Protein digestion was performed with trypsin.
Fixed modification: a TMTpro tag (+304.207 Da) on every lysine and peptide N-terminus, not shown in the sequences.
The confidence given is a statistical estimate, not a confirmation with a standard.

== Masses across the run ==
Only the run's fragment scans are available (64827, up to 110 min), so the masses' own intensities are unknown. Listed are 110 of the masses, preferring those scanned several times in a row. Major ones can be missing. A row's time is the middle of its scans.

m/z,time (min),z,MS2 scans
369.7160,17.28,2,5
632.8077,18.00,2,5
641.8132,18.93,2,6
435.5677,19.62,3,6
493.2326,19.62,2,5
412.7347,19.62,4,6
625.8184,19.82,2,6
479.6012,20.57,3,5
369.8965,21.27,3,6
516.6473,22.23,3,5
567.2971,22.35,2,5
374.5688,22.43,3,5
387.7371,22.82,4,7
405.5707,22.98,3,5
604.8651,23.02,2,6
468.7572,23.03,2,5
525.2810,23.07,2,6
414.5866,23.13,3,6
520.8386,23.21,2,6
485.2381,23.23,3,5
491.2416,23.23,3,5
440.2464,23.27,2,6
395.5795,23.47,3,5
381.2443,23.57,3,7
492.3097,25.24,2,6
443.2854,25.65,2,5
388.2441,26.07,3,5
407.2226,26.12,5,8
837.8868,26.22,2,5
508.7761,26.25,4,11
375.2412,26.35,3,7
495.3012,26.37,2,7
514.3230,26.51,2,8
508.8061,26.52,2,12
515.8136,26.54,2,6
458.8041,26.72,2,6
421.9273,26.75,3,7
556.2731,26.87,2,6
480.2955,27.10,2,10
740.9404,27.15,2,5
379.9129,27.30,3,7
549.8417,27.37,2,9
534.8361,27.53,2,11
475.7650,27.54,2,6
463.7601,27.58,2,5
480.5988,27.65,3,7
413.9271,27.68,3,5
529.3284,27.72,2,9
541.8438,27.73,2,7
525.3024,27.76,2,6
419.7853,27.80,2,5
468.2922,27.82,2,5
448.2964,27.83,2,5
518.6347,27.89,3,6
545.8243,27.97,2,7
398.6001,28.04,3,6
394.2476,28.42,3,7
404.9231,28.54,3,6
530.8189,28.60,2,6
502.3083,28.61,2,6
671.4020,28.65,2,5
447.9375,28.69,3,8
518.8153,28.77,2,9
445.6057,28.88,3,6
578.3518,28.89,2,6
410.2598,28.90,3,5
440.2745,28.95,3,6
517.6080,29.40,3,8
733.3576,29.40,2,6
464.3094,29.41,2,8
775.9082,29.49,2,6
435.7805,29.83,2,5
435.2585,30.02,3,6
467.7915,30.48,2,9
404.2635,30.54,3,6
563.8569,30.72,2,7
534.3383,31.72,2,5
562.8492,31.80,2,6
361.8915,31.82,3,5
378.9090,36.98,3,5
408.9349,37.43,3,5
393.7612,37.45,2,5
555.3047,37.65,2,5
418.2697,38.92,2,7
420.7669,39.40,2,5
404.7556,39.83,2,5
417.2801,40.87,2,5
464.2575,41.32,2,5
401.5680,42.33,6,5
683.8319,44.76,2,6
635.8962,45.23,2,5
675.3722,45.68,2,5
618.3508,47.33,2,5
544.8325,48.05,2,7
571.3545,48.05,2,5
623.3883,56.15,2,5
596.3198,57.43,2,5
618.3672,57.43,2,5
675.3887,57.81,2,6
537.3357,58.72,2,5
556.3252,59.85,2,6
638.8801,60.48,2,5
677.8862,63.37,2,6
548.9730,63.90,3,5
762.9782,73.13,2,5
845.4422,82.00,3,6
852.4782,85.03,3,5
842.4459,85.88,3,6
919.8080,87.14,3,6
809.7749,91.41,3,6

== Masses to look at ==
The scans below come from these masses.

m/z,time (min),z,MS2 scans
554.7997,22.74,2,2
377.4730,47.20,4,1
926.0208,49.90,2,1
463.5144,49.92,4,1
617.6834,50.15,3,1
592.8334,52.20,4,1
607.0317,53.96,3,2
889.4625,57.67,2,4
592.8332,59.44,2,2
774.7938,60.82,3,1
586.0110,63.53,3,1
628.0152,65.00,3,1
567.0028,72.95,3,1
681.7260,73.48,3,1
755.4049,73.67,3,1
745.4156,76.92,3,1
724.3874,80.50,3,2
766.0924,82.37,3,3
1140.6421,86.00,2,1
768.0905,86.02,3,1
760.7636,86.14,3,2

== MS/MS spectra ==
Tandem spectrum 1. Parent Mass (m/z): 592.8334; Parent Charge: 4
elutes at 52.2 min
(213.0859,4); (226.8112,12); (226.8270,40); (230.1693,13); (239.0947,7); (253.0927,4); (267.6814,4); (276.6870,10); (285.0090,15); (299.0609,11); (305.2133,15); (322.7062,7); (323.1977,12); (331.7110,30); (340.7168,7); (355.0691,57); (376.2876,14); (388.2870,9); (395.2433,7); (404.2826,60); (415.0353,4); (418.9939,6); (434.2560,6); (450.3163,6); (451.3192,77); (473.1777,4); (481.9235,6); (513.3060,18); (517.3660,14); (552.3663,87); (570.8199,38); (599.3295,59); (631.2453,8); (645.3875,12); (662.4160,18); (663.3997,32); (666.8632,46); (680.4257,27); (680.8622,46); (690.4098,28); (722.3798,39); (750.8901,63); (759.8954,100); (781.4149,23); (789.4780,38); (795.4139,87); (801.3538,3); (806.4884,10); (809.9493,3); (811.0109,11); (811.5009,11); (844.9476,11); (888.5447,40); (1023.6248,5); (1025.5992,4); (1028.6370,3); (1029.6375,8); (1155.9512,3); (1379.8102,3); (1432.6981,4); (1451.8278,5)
Top hit: VTGQVVHDGYTGAVQTK
Confidence in the match: secure
Could also be: none found
Matched peaks: 253.0927 (internal HD) | 267.6814 (y_2-H2O++) | 276.6870 (y_2++) | 305.2133 (tag ion) | 331.7110 (y_3-H2O++) | 340.7168 (y_3++) | 376.2876 (a_1) | 404.2826 (b_1) | 451.3192 (y_1) | 473.1777 (internal HDGY) | 513.3060 (b_7++) | 552.3663 (y_2) | 570.8199 (b_8++) | 599.3295 (b_9++) | 662.4160 (y_3-H2O) | 663.3997 (y_3-NH3) | 680.4257 (y_3) | 680.8622 (b_10++) | 690.4098 (b_4) | 722.3798 (b_11-H2O++) | 750.8901 (b_12-H2O++) | 759.8954 (b_12++) | 781.4149 (y_12-H2O++) | 789.4780 (b_5) | 795.4139 (b_13++) | 844.9476 (b_14++) | 888.5447 (b_6) | 1025.5992 (b_7)

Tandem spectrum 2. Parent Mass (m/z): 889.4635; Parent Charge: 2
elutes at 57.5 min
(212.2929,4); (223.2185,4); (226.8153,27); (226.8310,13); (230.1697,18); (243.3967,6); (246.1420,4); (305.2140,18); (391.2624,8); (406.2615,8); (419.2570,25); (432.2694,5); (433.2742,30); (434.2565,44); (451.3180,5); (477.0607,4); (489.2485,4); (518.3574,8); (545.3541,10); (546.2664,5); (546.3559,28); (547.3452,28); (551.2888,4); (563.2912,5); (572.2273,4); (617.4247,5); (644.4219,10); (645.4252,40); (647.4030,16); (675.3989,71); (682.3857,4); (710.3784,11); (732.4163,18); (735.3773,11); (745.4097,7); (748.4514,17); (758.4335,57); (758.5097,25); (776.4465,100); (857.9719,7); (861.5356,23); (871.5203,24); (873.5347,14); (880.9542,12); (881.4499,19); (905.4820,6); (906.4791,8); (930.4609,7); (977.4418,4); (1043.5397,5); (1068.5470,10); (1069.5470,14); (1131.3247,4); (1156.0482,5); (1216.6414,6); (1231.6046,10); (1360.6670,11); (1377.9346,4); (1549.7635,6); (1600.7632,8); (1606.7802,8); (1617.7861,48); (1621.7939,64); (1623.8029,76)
Top hit: NQYYGITAGPAYR
Confidence in the match: probable
Could also be: none found
Matched peaks: 305.2140 (tag ion) | 391.2624 (a_1) | 419.2570 (b_1) | 489.2485 (y_4-NH3) | 546.2664 (y_5-NH3) | 563.2912 (y_5) | 682.3857 (a_3) | 710.3784 (b_3) | 735.3773 (y_7) | 880.9542 (parent-NH3++) | 881.4499 (parent-NH3++ 13C) | 905.4820 (y_9) | 930.4609 (b_5) | 1043.5397 (b_6) | 1068.5470 (y_10) | 1231.6046 (y_11)

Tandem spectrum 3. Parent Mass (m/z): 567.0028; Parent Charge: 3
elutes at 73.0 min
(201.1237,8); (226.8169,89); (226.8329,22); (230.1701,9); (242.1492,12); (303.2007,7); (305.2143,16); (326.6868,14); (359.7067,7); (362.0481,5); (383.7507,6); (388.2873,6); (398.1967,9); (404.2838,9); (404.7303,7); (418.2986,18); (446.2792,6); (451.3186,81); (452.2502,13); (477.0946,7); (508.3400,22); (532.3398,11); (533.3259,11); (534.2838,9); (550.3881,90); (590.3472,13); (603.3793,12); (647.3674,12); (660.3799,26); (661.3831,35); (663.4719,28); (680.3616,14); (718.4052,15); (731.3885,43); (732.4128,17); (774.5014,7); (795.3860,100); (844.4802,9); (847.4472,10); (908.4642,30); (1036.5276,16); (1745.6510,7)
Top hit: M[+15.9949]DLDLQIVK
Confidence in the match: secure
Could also be: none found
Matched peaks: 242.1492 (internal LQ) | 305.2143 (tag ion) | 451.3186 (y_1) | 452.2502 (b_1) | 550.3881 (y_2) | 663.4719 (y_3) | 680.3616 (b_3) | 731.3885 (b_4-CH4SO) | 774.5014 (y_4-NH3) | 795.3860 (b_4) | 908.4642 (b_5) | 1036.5276 (b_6)

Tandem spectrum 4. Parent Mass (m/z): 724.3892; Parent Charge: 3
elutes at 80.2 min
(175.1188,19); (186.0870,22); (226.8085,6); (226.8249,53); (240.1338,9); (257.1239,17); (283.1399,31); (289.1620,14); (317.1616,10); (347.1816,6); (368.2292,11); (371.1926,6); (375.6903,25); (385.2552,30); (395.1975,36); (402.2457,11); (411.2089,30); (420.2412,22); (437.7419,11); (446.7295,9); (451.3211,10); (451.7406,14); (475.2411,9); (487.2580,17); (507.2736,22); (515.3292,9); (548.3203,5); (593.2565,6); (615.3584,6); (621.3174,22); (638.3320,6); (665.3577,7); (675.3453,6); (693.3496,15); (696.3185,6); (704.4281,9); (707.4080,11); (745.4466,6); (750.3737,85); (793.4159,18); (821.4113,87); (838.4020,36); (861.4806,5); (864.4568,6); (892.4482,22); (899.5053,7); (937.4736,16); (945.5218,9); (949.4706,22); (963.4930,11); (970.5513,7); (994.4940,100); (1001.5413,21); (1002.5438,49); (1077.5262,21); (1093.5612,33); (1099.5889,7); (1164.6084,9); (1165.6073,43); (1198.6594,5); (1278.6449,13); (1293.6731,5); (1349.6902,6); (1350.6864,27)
Top hit: HTMDIAVEAGNLAQAIGR
Confidence in the match: probable
Could also be: none found
Matched peaks: 175.1188 (y_1) | 395.1975 (b_4++) | 451.7406 (b_5++) | 487.2580 (b_6++) | 515.3292 (a_2) | 615.3584 (y_6) | 899.5053 (y_9) | 970.5513 (y_10) | 1099.5889 (y_11) | 1198.6594 (y_12)

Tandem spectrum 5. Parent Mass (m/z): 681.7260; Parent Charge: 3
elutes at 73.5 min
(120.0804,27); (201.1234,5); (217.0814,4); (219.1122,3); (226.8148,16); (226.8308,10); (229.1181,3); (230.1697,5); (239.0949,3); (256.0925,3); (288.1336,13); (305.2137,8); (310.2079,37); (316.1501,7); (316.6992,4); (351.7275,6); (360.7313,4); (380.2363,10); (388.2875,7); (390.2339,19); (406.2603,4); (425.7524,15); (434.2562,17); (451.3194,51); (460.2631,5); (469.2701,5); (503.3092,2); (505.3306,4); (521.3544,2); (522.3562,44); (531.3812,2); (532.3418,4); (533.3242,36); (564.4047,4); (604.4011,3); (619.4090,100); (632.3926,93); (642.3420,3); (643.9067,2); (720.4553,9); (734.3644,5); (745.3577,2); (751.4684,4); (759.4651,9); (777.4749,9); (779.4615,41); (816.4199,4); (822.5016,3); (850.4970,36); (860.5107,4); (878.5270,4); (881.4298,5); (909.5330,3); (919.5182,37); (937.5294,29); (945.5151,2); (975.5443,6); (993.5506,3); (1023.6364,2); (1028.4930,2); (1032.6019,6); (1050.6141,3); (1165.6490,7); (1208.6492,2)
Top hit: EVVFASIDTGTPAK
Confidence in the match: secure
Could also be: none found
Matched peaks: 120.0804 (imm. F) | 201.1234 (internal SI) | 217.0814 (internal DT) | 219.1122 (internal FA) | 229.1181 (internal ID) | 305.2137 (tag ion) | 310.2079 (y_3++) | 316.1501 (internal SID) | 351.7275 (y_4-H2O++) | 360.7313 (y_4++) | 380.2363 (y_5-H2O++) | 406.2603 (a_1) | 434.2562 (b_1) | 451.3194 (y_1) | 505.3306 (a_2) | 522.3562 (y_2) | 533.3242 (b_2) | 604.4011 (a_3) | 619.4090 (y_3) | 632.3926 (b_3) | 720.4553 (y_4) | 751.4684 (a_4) | 759.4651 (y_5-H2O) | 777.4749 (y_5) | 779.4615 (b_4) | 822.5016 (a_5) | 850.4970 (b_5) | 860.5107 (y_6-H2O) | 878.5270 (y_6) | 909.5330 (a_6) | 919.5182 (b_6-H2O) | 937.5294 (b_6) | 975.5443 (y_7-H2O) | 993.5506 (y_7) | 1032.6019 (b_7-H2O) | 1050.6141 (b_7) | 1165.6490 (b_8)

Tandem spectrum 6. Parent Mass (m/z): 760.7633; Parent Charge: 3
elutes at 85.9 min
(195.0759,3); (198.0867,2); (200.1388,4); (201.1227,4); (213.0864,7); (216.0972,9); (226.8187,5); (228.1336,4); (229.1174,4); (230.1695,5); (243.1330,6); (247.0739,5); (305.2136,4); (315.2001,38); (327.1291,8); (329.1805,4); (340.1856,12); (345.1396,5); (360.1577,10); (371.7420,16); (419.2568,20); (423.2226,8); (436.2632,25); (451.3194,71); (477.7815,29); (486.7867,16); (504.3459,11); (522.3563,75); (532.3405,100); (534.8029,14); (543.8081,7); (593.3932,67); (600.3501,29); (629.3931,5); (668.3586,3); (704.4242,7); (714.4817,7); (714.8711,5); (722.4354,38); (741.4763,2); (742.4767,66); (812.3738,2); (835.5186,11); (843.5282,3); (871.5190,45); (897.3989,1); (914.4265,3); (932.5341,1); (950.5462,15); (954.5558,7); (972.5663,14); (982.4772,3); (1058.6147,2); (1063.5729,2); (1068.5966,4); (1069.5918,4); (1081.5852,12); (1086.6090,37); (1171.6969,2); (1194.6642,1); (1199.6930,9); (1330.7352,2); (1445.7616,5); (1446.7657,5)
Top hit: NLPIETNIMDLEAAK
Confidence in the match: secure
Could also be: none found
Matched peaks: 198.0867 (internal TN-H2O) | 200.1388 (internal NI-CO) | 201.1227 (internal DL-CO) | 216.0972 (internal TN) | 228.1336 (internal NI) | 229.1174 (internal DL) | 243.1330 (internal IE) | 247.0739 (internal MD) | 305.2136 (tag ion) | 327.1291 (internal ETN-H2O) | 329.1805 (internal TNI) | 340.1856 (internal PIE) | 345.1396 (internal ETN) | 360.1577 (internal IMD) | 419.2568 (b_1) | 451.3194 (y_1) | 504.3459 (a_2) | 522.3563 (y_2) | 532.3405 (b_2) | 593.3932 (y_3) | 629.3931 (b_3) | 668.3586 (internal PIETNI) | 704.4242 (y_4-H2O) | 714.4817 (a_4) | 722.4354 (y_4) | 742.4767 (b_4) | 835.5186 (y_5) | 843.5282 (a_5) | 871.5190 (b_5) | 932.5341 (y_6-H2O) | 950.5462 (y_6) | 954.5558 (b_6-H2O) | 972.5663 (b_6) | 1058.6147 (a_7) | 1063.5729 (y_7-H2O) | 1068.5966 (b_7-H2O) | 1069.5918 (b_7-NH3) | 1081.5852 (y_7) | 1086.6090 (b_7) | 1171.6969 (a_8) | 1194.6642 (y_8) | 1199.6930 (b_8) | 1330.7352 (b_9) | 1445.7616 (b_10) | 1446.7657 (b_10 13C)

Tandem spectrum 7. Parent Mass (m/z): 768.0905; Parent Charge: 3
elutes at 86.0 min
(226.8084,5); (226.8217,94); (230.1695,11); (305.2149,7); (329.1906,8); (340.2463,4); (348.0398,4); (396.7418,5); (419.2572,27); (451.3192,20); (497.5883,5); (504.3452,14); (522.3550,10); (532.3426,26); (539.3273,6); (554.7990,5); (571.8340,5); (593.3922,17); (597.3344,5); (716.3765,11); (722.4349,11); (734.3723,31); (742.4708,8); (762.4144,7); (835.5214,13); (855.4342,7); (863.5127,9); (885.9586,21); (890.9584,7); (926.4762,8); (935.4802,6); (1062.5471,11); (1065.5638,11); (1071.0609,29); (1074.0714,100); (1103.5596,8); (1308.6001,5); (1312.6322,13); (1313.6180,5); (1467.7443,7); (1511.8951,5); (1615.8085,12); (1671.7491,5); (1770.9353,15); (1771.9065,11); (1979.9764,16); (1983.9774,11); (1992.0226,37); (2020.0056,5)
Against scan 6, this peptide measures about 21.98 Da heavier. The peaks in common include that scan's b_1, b_2, b_4, y_1, y_2, y_3, y_4 and y_5. Shifted by that mass: that scan's b_10 to 1467.7443, y_7 to 1103.5596.
Top hit: NLPIETNIMDLEAAK, carrying a sodium ion in place of a proton (+21.982 Da) at an undetermined site
Confidence in the match: probable
Could also be: none found
Matched peaks: 305.2149 (tag ion) | 419.2572 (b_1) | 451.3192 (y_1) | 504.3452 (a_2) | 522.3550 (y_2) | 532.3426 (b_2) | 593.3922 (y_3) | 716.3765 (y_10++) | 722.4349 (y_4) | 742.4708 (b_4) | 762.4144 (parent-NH3+++) | 835.5214 (y_5) | 885.9586 (y_13++) | 1103.5596 (y_7) | 1467.7443 (b_10) | 1770.9353 (y_13)

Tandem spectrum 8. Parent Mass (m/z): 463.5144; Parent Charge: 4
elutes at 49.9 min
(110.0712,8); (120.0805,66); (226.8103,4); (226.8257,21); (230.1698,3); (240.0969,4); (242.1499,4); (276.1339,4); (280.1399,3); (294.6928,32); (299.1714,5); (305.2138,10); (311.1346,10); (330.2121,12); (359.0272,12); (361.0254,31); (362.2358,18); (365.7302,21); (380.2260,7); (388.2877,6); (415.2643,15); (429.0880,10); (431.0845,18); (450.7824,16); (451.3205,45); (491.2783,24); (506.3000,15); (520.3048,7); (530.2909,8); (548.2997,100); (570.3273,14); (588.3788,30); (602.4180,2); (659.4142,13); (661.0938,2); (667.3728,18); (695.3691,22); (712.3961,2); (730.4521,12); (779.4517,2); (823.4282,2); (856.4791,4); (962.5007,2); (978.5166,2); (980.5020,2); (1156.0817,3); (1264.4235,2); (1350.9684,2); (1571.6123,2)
Top hit: GEGFQQAVAAHK
Confidence in the match: secure
Could also be: none found
Matched peaks: 110.0712 (imm. H) | 120.0805 (imm. F) | 242.1499 (internal AVA) | 276.1339 (internal FQ) | 280.1399 (internal AAH) | 294.6928 (y_2++) | 299.1714 (internal QAV) | 305.2138 (tag ion) | 330.2121 (y_3++) | 362.2358 (b_1) | 365.7302 (y_4++) | 415.2643 (y_5++) | 450.7824 (y_6++) | 451.3205 (y_1) | 491.2783 (b_2) | 506.3000 (y_7-NH3++) | 520.3048 (a_3) | 530.2909 (b_3-H2O) | 548.2997 (b_3) | 570.3273 (y_8-NH3++) | 588.3788 (y_2) | 659.4142 (y_3) | 667.3728 (a_4) | 695.3691 (b_4) | 730.4521 (y_4) | 823.4282 (b_5)

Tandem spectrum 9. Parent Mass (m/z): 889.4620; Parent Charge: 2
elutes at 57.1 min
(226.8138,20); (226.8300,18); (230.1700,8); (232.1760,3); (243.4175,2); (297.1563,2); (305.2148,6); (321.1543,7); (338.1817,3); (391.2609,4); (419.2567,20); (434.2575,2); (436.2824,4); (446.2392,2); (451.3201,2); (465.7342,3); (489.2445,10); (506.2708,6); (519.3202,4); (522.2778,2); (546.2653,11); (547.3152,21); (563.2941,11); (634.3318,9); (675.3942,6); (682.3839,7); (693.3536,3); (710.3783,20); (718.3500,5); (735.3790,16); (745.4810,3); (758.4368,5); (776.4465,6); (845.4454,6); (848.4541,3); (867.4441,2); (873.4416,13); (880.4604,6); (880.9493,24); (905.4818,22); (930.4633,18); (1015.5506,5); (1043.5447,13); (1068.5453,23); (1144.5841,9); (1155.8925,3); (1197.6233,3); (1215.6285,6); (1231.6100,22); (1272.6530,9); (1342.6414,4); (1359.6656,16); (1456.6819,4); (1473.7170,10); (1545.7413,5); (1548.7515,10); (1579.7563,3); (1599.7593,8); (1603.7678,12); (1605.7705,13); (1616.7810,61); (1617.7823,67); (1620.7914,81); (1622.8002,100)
The same precursor as scan 2 and at about the same time. Recurring here: scan 2's b_3, b_5, b_6, y_5, y_7, y_9, y_10 and y_11.
Top hit: NQYYGITAGPAYR
Confidence in the match: secure
Could also be: none found
Matched peaks: 297.1563 (internal AGPA) | 305.2148 (tag ion) | 321.1543 (y_2-NH3) | 338.1817 (y_2) | 391.2609 (a_1) | 419.2567 (b_1) | 489.2445 (y_4-NH3) | 506.2708 (y_4) | 519.3202 (a_2) | 546.2653 (y_5-NH3) | 547.3152 (b_2) | 563.2941 (y_5) | 634.3318 (y_6) | 682.3839 (a_3) | 693.3536 (b_3-NH3) | 710.3783 (b_3) | 718.3500 (y_7-NH3) | 735.3790 (y_7) | 845.4454 (a_4) | 848.4541 (y_8) | 873.4416 (b_4) | 880.4604 (parent-H2O++) | 880.9493 (parent-NH3++) | 905.4818 (y_9) | 930.4633 (b_5) | 1015.5506 (a_6) | 1043.5447 (b_6) | 1068.5453 (y_10) | 1144.5841 (b_7) | 1197.6233 (b_8-H2O) | 1215.6285 (b_8) | 1231.6100 (y_11) | 1272.6530 (b_9) | 1342.6414 (y_12-NH3) | 1359.6656 (y_12)

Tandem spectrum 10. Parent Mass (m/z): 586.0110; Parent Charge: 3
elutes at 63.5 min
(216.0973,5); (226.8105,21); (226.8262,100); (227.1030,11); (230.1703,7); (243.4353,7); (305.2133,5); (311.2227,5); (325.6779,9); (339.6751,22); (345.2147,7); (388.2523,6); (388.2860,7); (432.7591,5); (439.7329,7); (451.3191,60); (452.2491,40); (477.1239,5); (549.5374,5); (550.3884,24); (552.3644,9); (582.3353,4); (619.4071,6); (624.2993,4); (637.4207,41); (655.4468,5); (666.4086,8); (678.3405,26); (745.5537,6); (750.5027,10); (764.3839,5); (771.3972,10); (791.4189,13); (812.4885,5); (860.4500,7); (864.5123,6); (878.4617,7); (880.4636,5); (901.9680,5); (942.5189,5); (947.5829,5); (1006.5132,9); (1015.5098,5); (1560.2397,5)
Top hit: M[+15.9949]PELSQISVK
Confidence in the match: secure
Could also be: none found
Matched peaks: 216.0973 (internal SQ) | 227.1030 (internal PE) | 305.2133 (tag ion) | 451.3191 (y_1) | 452.2491 (b_1) | 550.3884 (y_2) | 619.4071 (y_3-H2O) | 637.4207 (y_3) | 678.3405 (b_3) | 750.5027 (y_4) | 791.4189 (b_4) | 860.4500 (b_5-H2O) | 878.4617 (b_5) | 942.5189 (b_6-CH4SO) | 947.5829 (y_6-H2O) | 1006.5132 (b_6)

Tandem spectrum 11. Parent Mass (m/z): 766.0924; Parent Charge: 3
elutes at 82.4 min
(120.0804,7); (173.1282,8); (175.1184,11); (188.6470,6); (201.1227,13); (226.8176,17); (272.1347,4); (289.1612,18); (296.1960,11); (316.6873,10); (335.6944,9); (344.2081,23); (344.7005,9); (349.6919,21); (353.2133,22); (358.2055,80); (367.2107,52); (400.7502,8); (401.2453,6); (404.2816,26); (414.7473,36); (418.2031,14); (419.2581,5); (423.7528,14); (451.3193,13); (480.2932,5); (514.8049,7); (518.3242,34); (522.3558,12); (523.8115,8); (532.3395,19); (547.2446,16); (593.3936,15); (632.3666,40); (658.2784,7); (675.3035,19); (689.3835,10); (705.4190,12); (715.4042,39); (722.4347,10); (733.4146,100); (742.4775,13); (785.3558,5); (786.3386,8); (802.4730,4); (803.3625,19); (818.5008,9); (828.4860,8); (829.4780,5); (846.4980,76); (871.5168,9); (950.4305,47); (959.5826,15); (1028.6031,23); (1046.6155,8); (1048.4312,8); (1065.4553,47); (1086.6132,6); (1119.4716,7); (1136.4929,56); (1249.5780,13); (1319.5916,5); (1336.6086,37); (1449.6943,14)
Compared with scan 6, this peptide measures about 15.99 Da heavier. The peaks in common include that scan's b_2, b_4, b_5, b_7, y_1, y_2, y_3 and y_4.
Top hit: NLPIETNIM[+15.9949]DLEAAK
Confidence in the match: probable
Could also be: none found
Matched peaks: 419.2581 (b_1) | 451.3193 (y_1) | 522.3558 (y_2) | 532.3395 (b_2) | 593.3936 (y_3) | 722.4347 (y_4) | 742.4775 (b_4) | 818.5008 (y_5-NH3) | 871.5168 (b_5) | 1086.6132 (b_7)
Probably mixed in: VNNTLISLADFQQEENR [z=3] - 175.1184 (y_1) | 289.1612 (y_2) | 418.2031 (y_3) | 518.3242 (b_2) | 547.2446 (y_4) | 632.3666 (b_3) | 675.3035 (y_5) | 733.4146 (b_4) | 803.3625 (y_6) | 846.4980 (b_5) | 950.4305 (y_7) | 959.5826 (b_6) | 1046.6155 (b_7) | 1065.4553 (y_8) | 1136.4929 (y_9) | 1249.5780 (y_10) | 1336.6086 (y_11) | 1449.6943 (y_12)

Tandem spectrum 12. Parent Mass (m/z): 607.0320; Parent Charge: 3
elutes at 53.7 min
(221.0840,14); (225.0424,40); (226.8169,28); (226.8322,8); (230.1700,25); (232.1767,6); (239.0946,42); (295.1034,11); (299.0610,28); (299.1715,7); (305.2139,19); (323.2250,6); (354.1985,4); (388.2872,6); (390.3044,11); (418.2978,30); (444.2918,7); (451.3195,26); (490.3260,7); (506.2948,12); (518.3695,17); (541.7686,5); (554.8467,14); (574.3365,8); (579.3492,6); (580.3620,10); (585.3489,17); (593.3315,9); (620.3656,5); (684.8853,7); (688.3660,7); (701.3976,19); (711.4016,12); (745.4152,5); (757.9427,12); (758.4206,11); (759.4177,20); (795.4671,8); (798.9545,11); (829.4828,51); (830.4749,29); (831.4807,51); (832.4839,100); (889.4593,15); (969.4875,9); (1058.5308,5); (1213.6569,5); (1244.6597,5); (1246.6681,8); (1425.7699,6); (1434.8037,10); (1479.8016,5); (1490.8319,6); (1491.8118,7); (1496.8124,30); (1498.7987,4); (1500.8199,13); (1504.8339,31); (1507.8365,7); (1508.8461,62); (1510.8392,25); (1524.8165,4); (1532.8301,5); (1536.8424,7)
Top hit: IKEEMEK
Confidence in the match: favoured
Could also be: LEKEMEK - outside chance
Matched peaks for the leading candidate: 305.2139 (tag ion) | 390.3044 (a_1) | 418.2978 (b_1) | 451.3195 (y_1) | 490.3260 (b_3++) | 554.8467 (b_4++) | 580.3620 (y_2) | 620.3656 (b_5++) | 684.8853 (b_6++) | 701.3976 (y_6++) | 711.4016 (y_3) | 969.4875 (y_5)

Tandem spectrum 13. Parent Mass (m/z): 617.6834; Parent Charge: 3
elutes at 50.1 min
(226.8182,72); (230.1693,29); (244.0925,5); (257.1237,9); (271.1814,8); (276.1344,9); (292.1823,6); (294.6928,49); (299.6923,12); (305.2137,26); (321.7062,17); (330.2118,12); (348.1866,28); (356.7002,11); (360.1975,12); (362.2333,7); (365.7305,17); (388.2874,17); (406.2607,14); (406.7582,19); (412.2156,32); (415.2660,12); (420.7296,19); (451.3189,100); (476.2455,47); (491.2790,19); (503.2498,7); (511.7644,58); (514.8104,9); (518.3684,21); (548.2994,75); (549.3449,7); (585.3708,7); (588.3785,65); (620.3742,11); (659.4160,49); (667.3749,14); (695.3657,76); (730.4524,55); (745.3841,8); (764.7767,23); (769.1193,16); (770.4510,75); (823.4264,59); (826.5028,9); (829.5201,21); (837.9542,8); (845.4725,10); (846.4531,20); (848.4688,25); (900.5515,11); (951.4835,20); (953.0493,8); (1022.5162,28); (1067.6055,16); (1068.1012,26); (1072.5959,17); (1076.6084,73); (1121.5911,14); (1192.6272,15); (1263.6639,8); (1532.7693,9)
The same neutral mass as scan 8, in a different charge state and at about the same time. Shared peaks include scan 8's y_1, y_2, y_2++, y_3, y_3++, y_4, y_4++ and y_5++.
Top hit: GEGFQQAVAAHK
Confidence in the match: secure
Could also be: none found
Matched peaks: 257.1237 (internal QQ) | 276.1344 (internal FQ) | 294.6928 (y_2++) | 305.2137 (tag ion) | 330.2118 (y_3++) | 362.2333 (b_1) | 365.7305 (y_4++) | 415.2660 (y_5++) | 451.3189 (y_1) | 491.2790 (b_2) | 514.8104 (y_7++) | 548.2994 (b_3) | 588.3785 (y_2) | 659.4160 (y_3) | 667.3749 (a_4) | 695.3657 (b_4) | 730.4524 (y_4) | 823.4264 (b_5) | 829.5201 (y_5) | 900.5515 (y_6) | 951.4835 (b_6) | 1022.5162 (b_7) | 1121.5911 (b_8) | 1192.6272 (b_9) | 1263.6639 (b_10)

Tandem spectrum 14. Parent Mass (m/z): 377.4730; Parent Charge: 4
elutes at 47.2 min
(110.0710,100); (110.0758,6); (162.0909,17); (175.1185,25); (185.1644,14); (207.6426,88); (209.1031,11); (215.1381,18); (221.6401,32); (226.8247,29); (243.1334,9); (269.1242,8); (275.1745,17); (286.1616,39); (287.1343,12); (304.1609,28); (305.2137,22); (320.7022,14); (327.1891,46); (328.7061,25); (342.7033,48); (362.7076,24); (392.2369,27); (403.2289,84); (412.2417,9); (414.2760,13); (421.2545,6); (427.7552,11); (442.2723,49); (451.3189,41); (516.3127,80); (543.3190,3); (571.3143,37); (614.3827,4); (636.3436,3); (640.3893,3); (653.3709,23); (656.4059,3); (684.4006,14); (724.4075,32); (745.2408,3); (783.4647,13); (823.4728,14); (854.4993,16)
Top hit: HEIVAHLVER
Confidence in the match: secure
Could also be: none found
Matched peaks: 110.0710 (imm. H) | 175.1185 (y_1) | 209.1031 (internal AH) | 215.1381 (internal EI-CO) | 221.6401 (b_1++) | 243.1334 (internal EI) | 286.1616 (b_2++) | 287.1343 (y_2-NH3) | 304.1609 (y_2) | 305.2137 (tag ion) | 327.1891 (y_5++) | 342.7033 (b_3++) | 362.7076 (y_6++) | 392.2369 (b_4++) | 403.2289 (y_3) | 412.2417 (y_7++) | 414.2760 (a_1) | 421.2545 (internal IVAH) | 427.7552 (b_5++) | 442.2723 (b_1) | 516.3127 (y_4) | 543.3190 (a_2) | 571.3143 (b_2) | 636.3436 (y_5-NH3) | 653.3709 (y_5) | 656.4059 (a_3) | 684.4006 (b_3) | 724.4075 (y_6) | 783.4647 (b_4) | 823.4728 (y_7) | 854.4993 (b_5)

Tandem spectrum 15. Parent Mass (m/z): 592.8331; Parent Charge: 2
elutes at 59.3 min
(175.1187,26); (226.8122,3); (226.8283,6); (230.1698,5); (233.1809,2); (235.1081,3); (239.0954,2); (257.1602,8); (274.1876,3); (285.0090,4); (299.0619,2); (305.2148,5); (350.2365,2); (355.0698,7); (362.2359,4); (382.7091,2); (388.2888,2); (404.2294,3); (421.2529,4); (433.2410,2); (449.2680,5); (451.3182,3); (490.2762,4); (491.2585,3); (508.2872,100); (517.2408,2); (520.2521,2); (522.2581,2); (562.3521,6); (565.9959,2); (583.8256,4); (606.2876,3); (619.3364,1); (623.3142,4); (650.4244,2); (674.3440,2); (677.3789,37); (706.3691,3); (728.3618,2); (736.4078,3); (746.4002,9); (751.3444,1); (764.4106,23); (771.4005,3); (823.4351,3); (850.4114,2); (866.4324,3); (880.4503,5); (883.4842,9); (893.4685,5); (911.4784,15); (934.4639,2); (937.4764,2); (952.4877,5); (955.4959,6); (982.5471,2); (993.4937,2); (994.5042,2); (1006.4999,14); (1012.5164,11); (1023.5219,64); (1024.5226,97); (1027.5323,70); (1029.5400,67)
Top hit: GSLDSFVR
Confidence in the match: secure
Could also be: none found
Matched peaks: 175.1187 (y_1) | 257.1602 (y_2-NH3) | 274.1876 (y_2) | 305.2148 (tag ion) | 362.2359 (b_1) | 404.2294 (y_3-NH3) | 421.2529 (y_3) | 449.2680 (b_2) | 490.2762 (y_4-H2O) | 491.2585 (y_4-NH3) | 508.2872 (y_4) | 562.3521 (b_3) | 583.8256 (parent-H2O++) | 606.2876 (y_5-NH3) | 623.3142 (y_5) | 677.3789 (b_4) | 746.4002 (b_5-H2O) | 764.4106 (b_5) | 823.4351 (y_7) | 883.4842 (a_6) | 893.4685 (b_6-H2O) | 911.4784 (b_6)

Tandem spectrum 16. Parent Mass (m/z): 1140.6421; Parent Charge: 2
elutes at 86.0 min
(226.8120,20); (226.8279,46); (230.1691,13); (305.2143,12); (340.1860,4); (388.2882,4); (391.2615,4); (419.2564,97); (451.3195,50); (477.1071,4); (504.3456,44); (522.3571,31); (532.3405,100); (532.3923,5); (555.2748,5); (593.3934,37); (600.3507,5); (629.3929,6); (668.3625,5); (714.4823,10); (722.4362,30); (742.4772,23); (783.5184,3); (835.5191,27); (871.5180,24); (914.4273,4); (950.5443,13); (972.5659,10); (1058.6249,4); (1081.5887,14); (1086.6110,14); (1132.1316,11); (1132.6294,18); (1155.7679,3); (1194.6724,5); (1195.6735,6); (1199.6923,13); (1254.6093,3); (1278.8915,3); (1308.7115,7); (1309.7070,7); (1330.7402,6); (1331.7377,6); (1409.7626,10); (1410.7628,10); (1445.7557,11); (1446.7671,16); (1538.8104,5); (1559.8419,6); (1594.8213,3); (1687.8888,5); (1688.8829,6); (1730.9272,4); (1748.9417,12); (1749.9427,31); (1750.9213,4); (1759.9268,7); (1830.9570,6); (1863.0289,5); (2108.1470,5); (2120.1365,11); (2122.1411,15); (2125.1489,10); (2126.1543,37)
The same neutral mass as scan 6, at another charge and at about the same time. Recurring here: scan 6's y_1, y_2, y_3, y_4, y_5, y_6, y_7 and y_8.
Top hit: NLPIETNIMDLEAAK
Confidence in the match: secure
Could also be: none found
Matched peaks: 305.2143 (tag ion) | 340.1860 (internal PIE) | 391.2615 (a_1) | 419.2564 (b_1) | 451.3195 (y_1) | 504.3456 (a_2) | 522.3571 (y_2) | 532.3405 (b_2) | 555.2748 (internal PIETN) | 593.3934 (y_3) | 629.3929 (b_3) | 668.3625 (internal PIETNI) | 714.4823 (a_4) | 722.4362 (y_4) | 742.4772 (b_4) | 835.5191 (y_5) | 871.5180 (b_5) | 950.5443 (y_6) | 972.5659 (b_6) | 1081.5887 (y_7) | 1086.6110 (b_7) | 1132.1316 (parent-NH3++) | 1132.6294 (parent-NH3++ 13C) | 1194.6724 (y_8) | 1195.6735 (y_8 13C) | 1199.6923 (b_8) | 1308.7115 (y_9) | 1309.7070 (y_9 13C) | 1330.7402 (b_9) | 1331.7377 (b_9 13C) | 1409.7626 (y_10) | 1410.7628 (y_10 13C) | 1445.7557 (b_10) | 1446.7671 (b_10 13C) | 1538.8104 (y_11) | 1687.8888 (b_12) | 1688.8829 (b_12 13C) | 1730.9272 (y_13-H2O) | 1748.9417 (y_13)

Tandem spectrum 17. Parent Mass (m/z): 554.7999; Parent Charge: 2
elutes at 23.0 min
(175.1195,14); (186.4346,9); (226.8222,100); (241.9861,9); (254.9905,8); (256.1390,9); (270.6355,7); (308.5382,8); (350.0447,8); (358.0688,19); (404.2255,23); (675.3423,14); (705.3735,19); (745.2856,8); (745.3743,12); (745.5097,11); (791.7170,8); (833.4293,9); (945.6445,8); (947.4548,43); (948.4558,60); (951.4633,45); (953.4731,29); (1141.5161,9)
Top hit: EAAEAGTR
Confidence in the match: favoured
Could also be: none found
Matched peaks: 175.1195 (y_1) | 404.2255 (y_4) | 675.3423 (y_7) | 705.3735 (b_4) | 833.4293 (b_6)

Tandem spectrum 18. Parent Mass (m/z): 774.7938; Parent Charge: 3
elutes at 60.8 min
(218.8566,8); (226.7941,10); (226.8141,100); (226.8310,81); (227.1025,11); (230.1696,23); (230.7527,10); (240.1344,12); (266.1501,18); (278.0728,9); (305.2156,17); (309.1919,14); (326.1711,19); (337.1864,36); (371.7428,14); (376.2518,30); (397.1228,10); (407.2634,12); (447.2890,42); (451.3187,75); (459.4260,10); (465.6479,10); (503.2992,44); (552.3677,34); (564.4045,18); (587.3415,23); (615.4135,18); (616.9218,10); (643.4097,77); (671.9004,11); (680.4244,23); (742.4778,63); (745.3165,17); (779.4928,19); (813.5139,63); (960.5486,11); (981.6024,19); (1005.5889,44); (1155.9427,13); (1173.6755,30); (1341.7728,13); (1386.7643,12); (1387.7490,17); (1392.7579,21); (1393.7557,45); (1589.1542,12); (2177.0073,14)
Top hit: AAPVVAPAPAPAPEVQTK
Confidence in the match: secure
Could also be: none found
Matched peaks: 227.1025 (internal PE) | 240.1344 (internal APA) | 266.1501 (internal PAP) | 305.2156 (tag ion) | 326.1711 (internal PEV) | 337.1864 (internal APAP) | 376.2518 (b_1) | 447.2890 (b_2) | 451.3187 (y_1) | 503.2992 (y_6++) | 552.3677 (y_2) | 587.3415 (y_8++) | 615.4135 (a_4) | 643.4097 (b_4) | 680.4244 (y_3) | 742.4778 (b_5) | 779.4928 (y_4) | 813.5139 (b_6) | 981.6024 (b_8) | 1005.5889 (y_6) | 1173.6755 (y_8) | 1341.7728 (y_10)

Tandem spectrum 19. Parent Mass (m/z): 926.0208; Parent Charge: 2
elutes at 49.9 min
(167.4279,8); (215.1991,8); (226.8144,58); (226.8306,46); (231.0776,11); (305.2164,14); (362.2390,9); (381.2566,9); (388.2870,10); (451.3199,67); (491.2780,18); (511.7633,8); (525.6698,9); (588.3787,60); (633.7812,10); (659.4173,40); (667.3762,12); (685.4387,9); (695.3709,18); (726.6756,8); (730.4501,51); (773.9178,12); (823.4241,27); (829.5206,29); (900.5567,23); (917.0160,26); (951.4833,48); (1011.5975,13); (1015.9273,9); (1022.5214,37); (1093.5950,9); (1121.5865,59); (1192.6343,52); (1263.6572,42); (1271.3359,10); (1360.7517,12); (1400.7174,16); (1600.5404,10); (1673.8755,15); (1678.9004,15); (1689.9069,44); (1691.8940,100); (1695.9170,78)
The same neutral mass as scan 13, at another charge and at about the same time. The peaks in common include that scan's b_9, b_10, y_1, y_2, y_3, y_4, y_5 and y_6.
Top hit: GEGFQQAVAAHK
Confidence in the match: secure
Could also be: none found
Matched peaks: 305.2164 (tag ion) | 362.2390 (b_1) | 451.3199 (y_1) | 491.2780 (b_2) | 588.3787 (y_2) | 659.4173 (y_3) | 667.3762 (a_4) | 695.3709 (b_4) | 730.4501 (y_4) | 823.4241 (b_5) | 829.5206 (y_5) | 900.5567 (y_6) | 917.0160 (parent-H2O++) | 951.4833 (b_6) | 1011.5975 (y_7-NH3) | 1022.5214 (b_7) | 1093.5950 (a_8) | 1121.5865 (b_8) | 1192.6343 (b_9) | 1263.6572 (b_10) | 1360.7517 (y_10) | 1400.7174 (b_11)

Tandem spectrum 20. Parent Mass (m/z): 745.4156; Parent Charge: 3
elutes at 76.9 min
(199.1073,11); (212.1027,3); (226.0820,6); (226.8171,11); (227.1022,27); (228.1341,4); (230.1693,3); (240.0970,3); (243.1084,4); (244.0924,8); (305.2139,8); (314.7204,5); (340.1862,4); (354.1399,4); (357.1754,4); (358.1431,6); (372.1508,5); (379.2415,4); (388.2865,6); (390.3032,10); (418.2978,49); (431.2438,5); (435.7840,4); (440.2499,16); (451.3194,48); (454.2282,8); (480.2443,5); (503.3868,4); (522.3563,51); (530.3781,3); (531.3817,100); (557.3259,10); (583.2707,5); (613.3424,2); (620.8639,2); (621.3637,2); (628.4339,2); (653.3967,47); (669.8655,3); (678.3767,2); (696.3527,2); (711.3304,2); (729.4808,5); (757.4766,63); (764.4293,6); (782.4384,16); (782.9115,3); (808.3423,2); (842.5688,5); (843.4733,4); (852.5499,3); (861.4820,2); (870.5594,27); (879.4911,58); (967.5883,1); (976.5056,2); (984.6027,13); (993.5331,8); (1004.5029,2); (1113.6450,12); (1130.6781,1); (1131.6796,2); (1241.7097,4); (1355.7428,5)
Top hit: ILPELNEQNPEMAK
Confidence in the match: secure
Could also be: none found
Matched peaks: 199.1073 (internal PE-CO) | 212.1027 (internal NP) | 226.0820 (internal NE-H2O) | 227.1022 (internal PE) | 228.1341 (internal LN) | 243.1084 (internal QN) | 244.0924 (internal NE) | 305.2139 (tag ion) | 340.1862 (internal LPE) | 354.1399 (internal NEQ-H2O) | 357.1754 (internal ELN) | 358.1431 (internal PEM) | 372.1508 (internal NEQ) | 390.3032 (a_1) | 418.2978 (b_1) | 431.2438 (y_5-H2O++) | 440.2499 (y_5++) | 451.3194 (y_1) | 454.2282 (internal PELN) | 503.3868 (a_2) | 522.3563 (y_2) | 531.3817 (b_2) | 583.2707 (internal PELNE) | 628.4339 (b_3) | 653.3967 (y_3) | 711.3304 (internal PELNEQ) | 729.4808 (a_4) | 757.4766 (b_4) | 764.4293 (y_4-H2O) | 782.4384 (y_4) | 842.5688 (a_5) | 852.5499 (b_5-H2O) | 861.4820 (y_5-H2O) | 870.5594 (b_5) | 879.4911 (y_5) | 976.5056 (y_6-NH3) | 984.6027 (b_6) | 993.5331 (y_6) | 1113.6450 (b_7) | 1241.7097 (b_8) | 1355.7428 (b_9)

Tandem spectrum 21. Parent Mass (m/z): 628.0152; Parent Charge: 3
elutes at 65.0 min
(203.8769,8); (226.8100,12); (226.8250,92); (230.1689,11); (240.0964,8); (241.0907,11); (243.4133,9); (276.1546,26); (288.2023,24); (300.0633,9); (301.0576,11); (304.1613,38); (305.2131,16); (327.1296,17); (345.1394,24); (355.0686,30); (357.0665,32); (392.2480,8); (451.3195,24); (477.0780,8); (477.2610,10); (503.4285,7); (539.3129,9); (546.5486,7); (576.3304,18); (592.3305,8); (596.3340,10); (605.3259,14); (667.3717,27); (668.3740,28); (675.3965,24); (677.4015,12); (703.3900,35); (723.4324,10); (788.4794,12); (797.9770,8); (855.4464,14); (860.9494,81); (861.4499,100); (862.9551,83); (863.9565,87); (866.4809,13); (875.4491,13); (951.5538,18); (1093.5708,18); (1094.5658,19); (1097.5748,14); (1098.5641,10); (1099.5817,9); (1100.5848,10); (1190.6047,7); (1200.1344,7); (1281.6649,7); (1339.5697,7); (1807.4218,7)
Top hit: no confident match

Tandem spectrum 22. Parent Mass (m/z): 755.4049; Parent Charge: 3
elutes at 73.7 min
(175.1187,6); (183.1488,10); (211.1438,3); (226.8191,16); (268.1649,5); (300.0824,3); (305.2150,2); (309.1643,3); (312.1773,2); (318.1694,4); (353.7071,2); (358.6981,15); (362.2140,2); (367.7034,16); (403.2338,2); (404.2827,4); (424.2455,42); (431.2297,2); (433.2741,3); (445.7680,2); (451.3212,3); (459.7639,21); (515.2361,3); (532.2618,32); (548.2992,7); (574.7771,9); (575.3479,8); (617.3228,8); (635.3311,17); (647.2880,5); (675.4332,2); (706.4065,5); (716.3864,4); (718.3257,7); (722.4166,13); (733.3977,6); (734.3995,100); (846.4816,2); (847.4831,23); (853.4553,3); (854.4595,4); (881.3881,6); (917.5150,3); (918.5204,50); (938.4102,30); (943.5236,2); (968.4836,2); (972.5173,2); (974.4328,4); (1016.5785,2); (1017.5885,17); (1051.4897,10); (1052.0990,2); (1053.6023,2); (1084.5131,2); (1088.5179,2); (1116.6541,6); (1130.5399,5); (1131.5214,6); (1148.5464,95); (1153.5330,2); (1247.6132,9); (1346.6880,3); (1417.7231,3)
Top hit: QDSVIAVVPIGYADGYHR
Confidence in the match: secure
Could also be: none found
Matched peaks: 175.1187 (y_1) | 183.1488 (internal PI-CO) | 211.1438 (internal PI) | 268.1649 (internal PIG) | 305.2150 (tag ion) | 312.1773 (y_2) | 431.2297 (internal PIGY) | 433.2741 (b_1) | 515.2361 (y_4-NH3) | 532.2618 (y_4) | 548.2992 (b_2) | 574.7771 (y_10++) | 617.3228 (b_3-H2O) | 635.3311 (b_3) | 647.2880 (y_5) | 706.4065 (a_4) | 716.3864 (b_4-H2O) | 718.3257 (y_6) | 734.3995 (b_4) | 847.4831 (b_5) | 881.3881 (y_7) | 918.5204 (b_6) | 938.4102 (y_8) | 1017.5885 (b_7) | 1051.4897 (y_9) | 1116.6541 (b_8) | 1130.5399 (y_10-H2O) | 1131.5214 (y_10-NH3) | 1148.5464 (y_10) | 1247.6132 (y_11) | 1346.6880 (y_12) | 1417.7231 (y_13)

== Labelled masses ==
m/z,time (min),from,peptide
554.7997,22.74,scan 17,EAAEAGTR (uncertain)
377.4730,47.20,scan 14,HEIVAHLVER
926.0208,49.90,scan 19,GEGFQQAVAAHK
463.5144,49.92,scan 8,GEGFQQAVAAHK
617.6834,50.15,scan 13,GEGFQQAVAAHK
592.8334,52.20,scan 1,VTGQVVHDGYTGAVQTK
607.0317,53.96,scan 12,IKEEMEK (uncertain)
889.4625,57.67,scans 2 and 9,NQYYGITAGPAYR
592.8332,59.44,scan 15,GSLDSFVR
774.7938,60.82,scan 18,AAPVVAPAPAPAPEVQTK
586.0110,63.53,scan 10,M[+15.9949]PELSQISVK
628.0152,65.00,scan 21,unknown
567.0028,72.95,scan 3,M[+15.9949]DLDLQIVK
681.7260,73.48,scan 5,EVVFASIDTGTPAK
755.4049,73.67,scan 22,QDSVIAVVPIGYADGYHR
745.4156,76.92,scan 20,ILPELNEQNPEMAK
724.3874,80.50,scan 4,HTMDIAVEAGNLAQAIGR
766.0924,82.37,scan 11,NLPIETNIM[+15.9949]DLEAAK
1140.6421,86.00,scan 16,NLPIETNIMDLEAAK
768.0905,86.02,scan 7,NLPIETNIMDLEAAK with a sodium ion in place of a proton (+21.982 Da) (unlocalised)
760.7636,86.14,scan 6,NLPIETNIMDLEAAK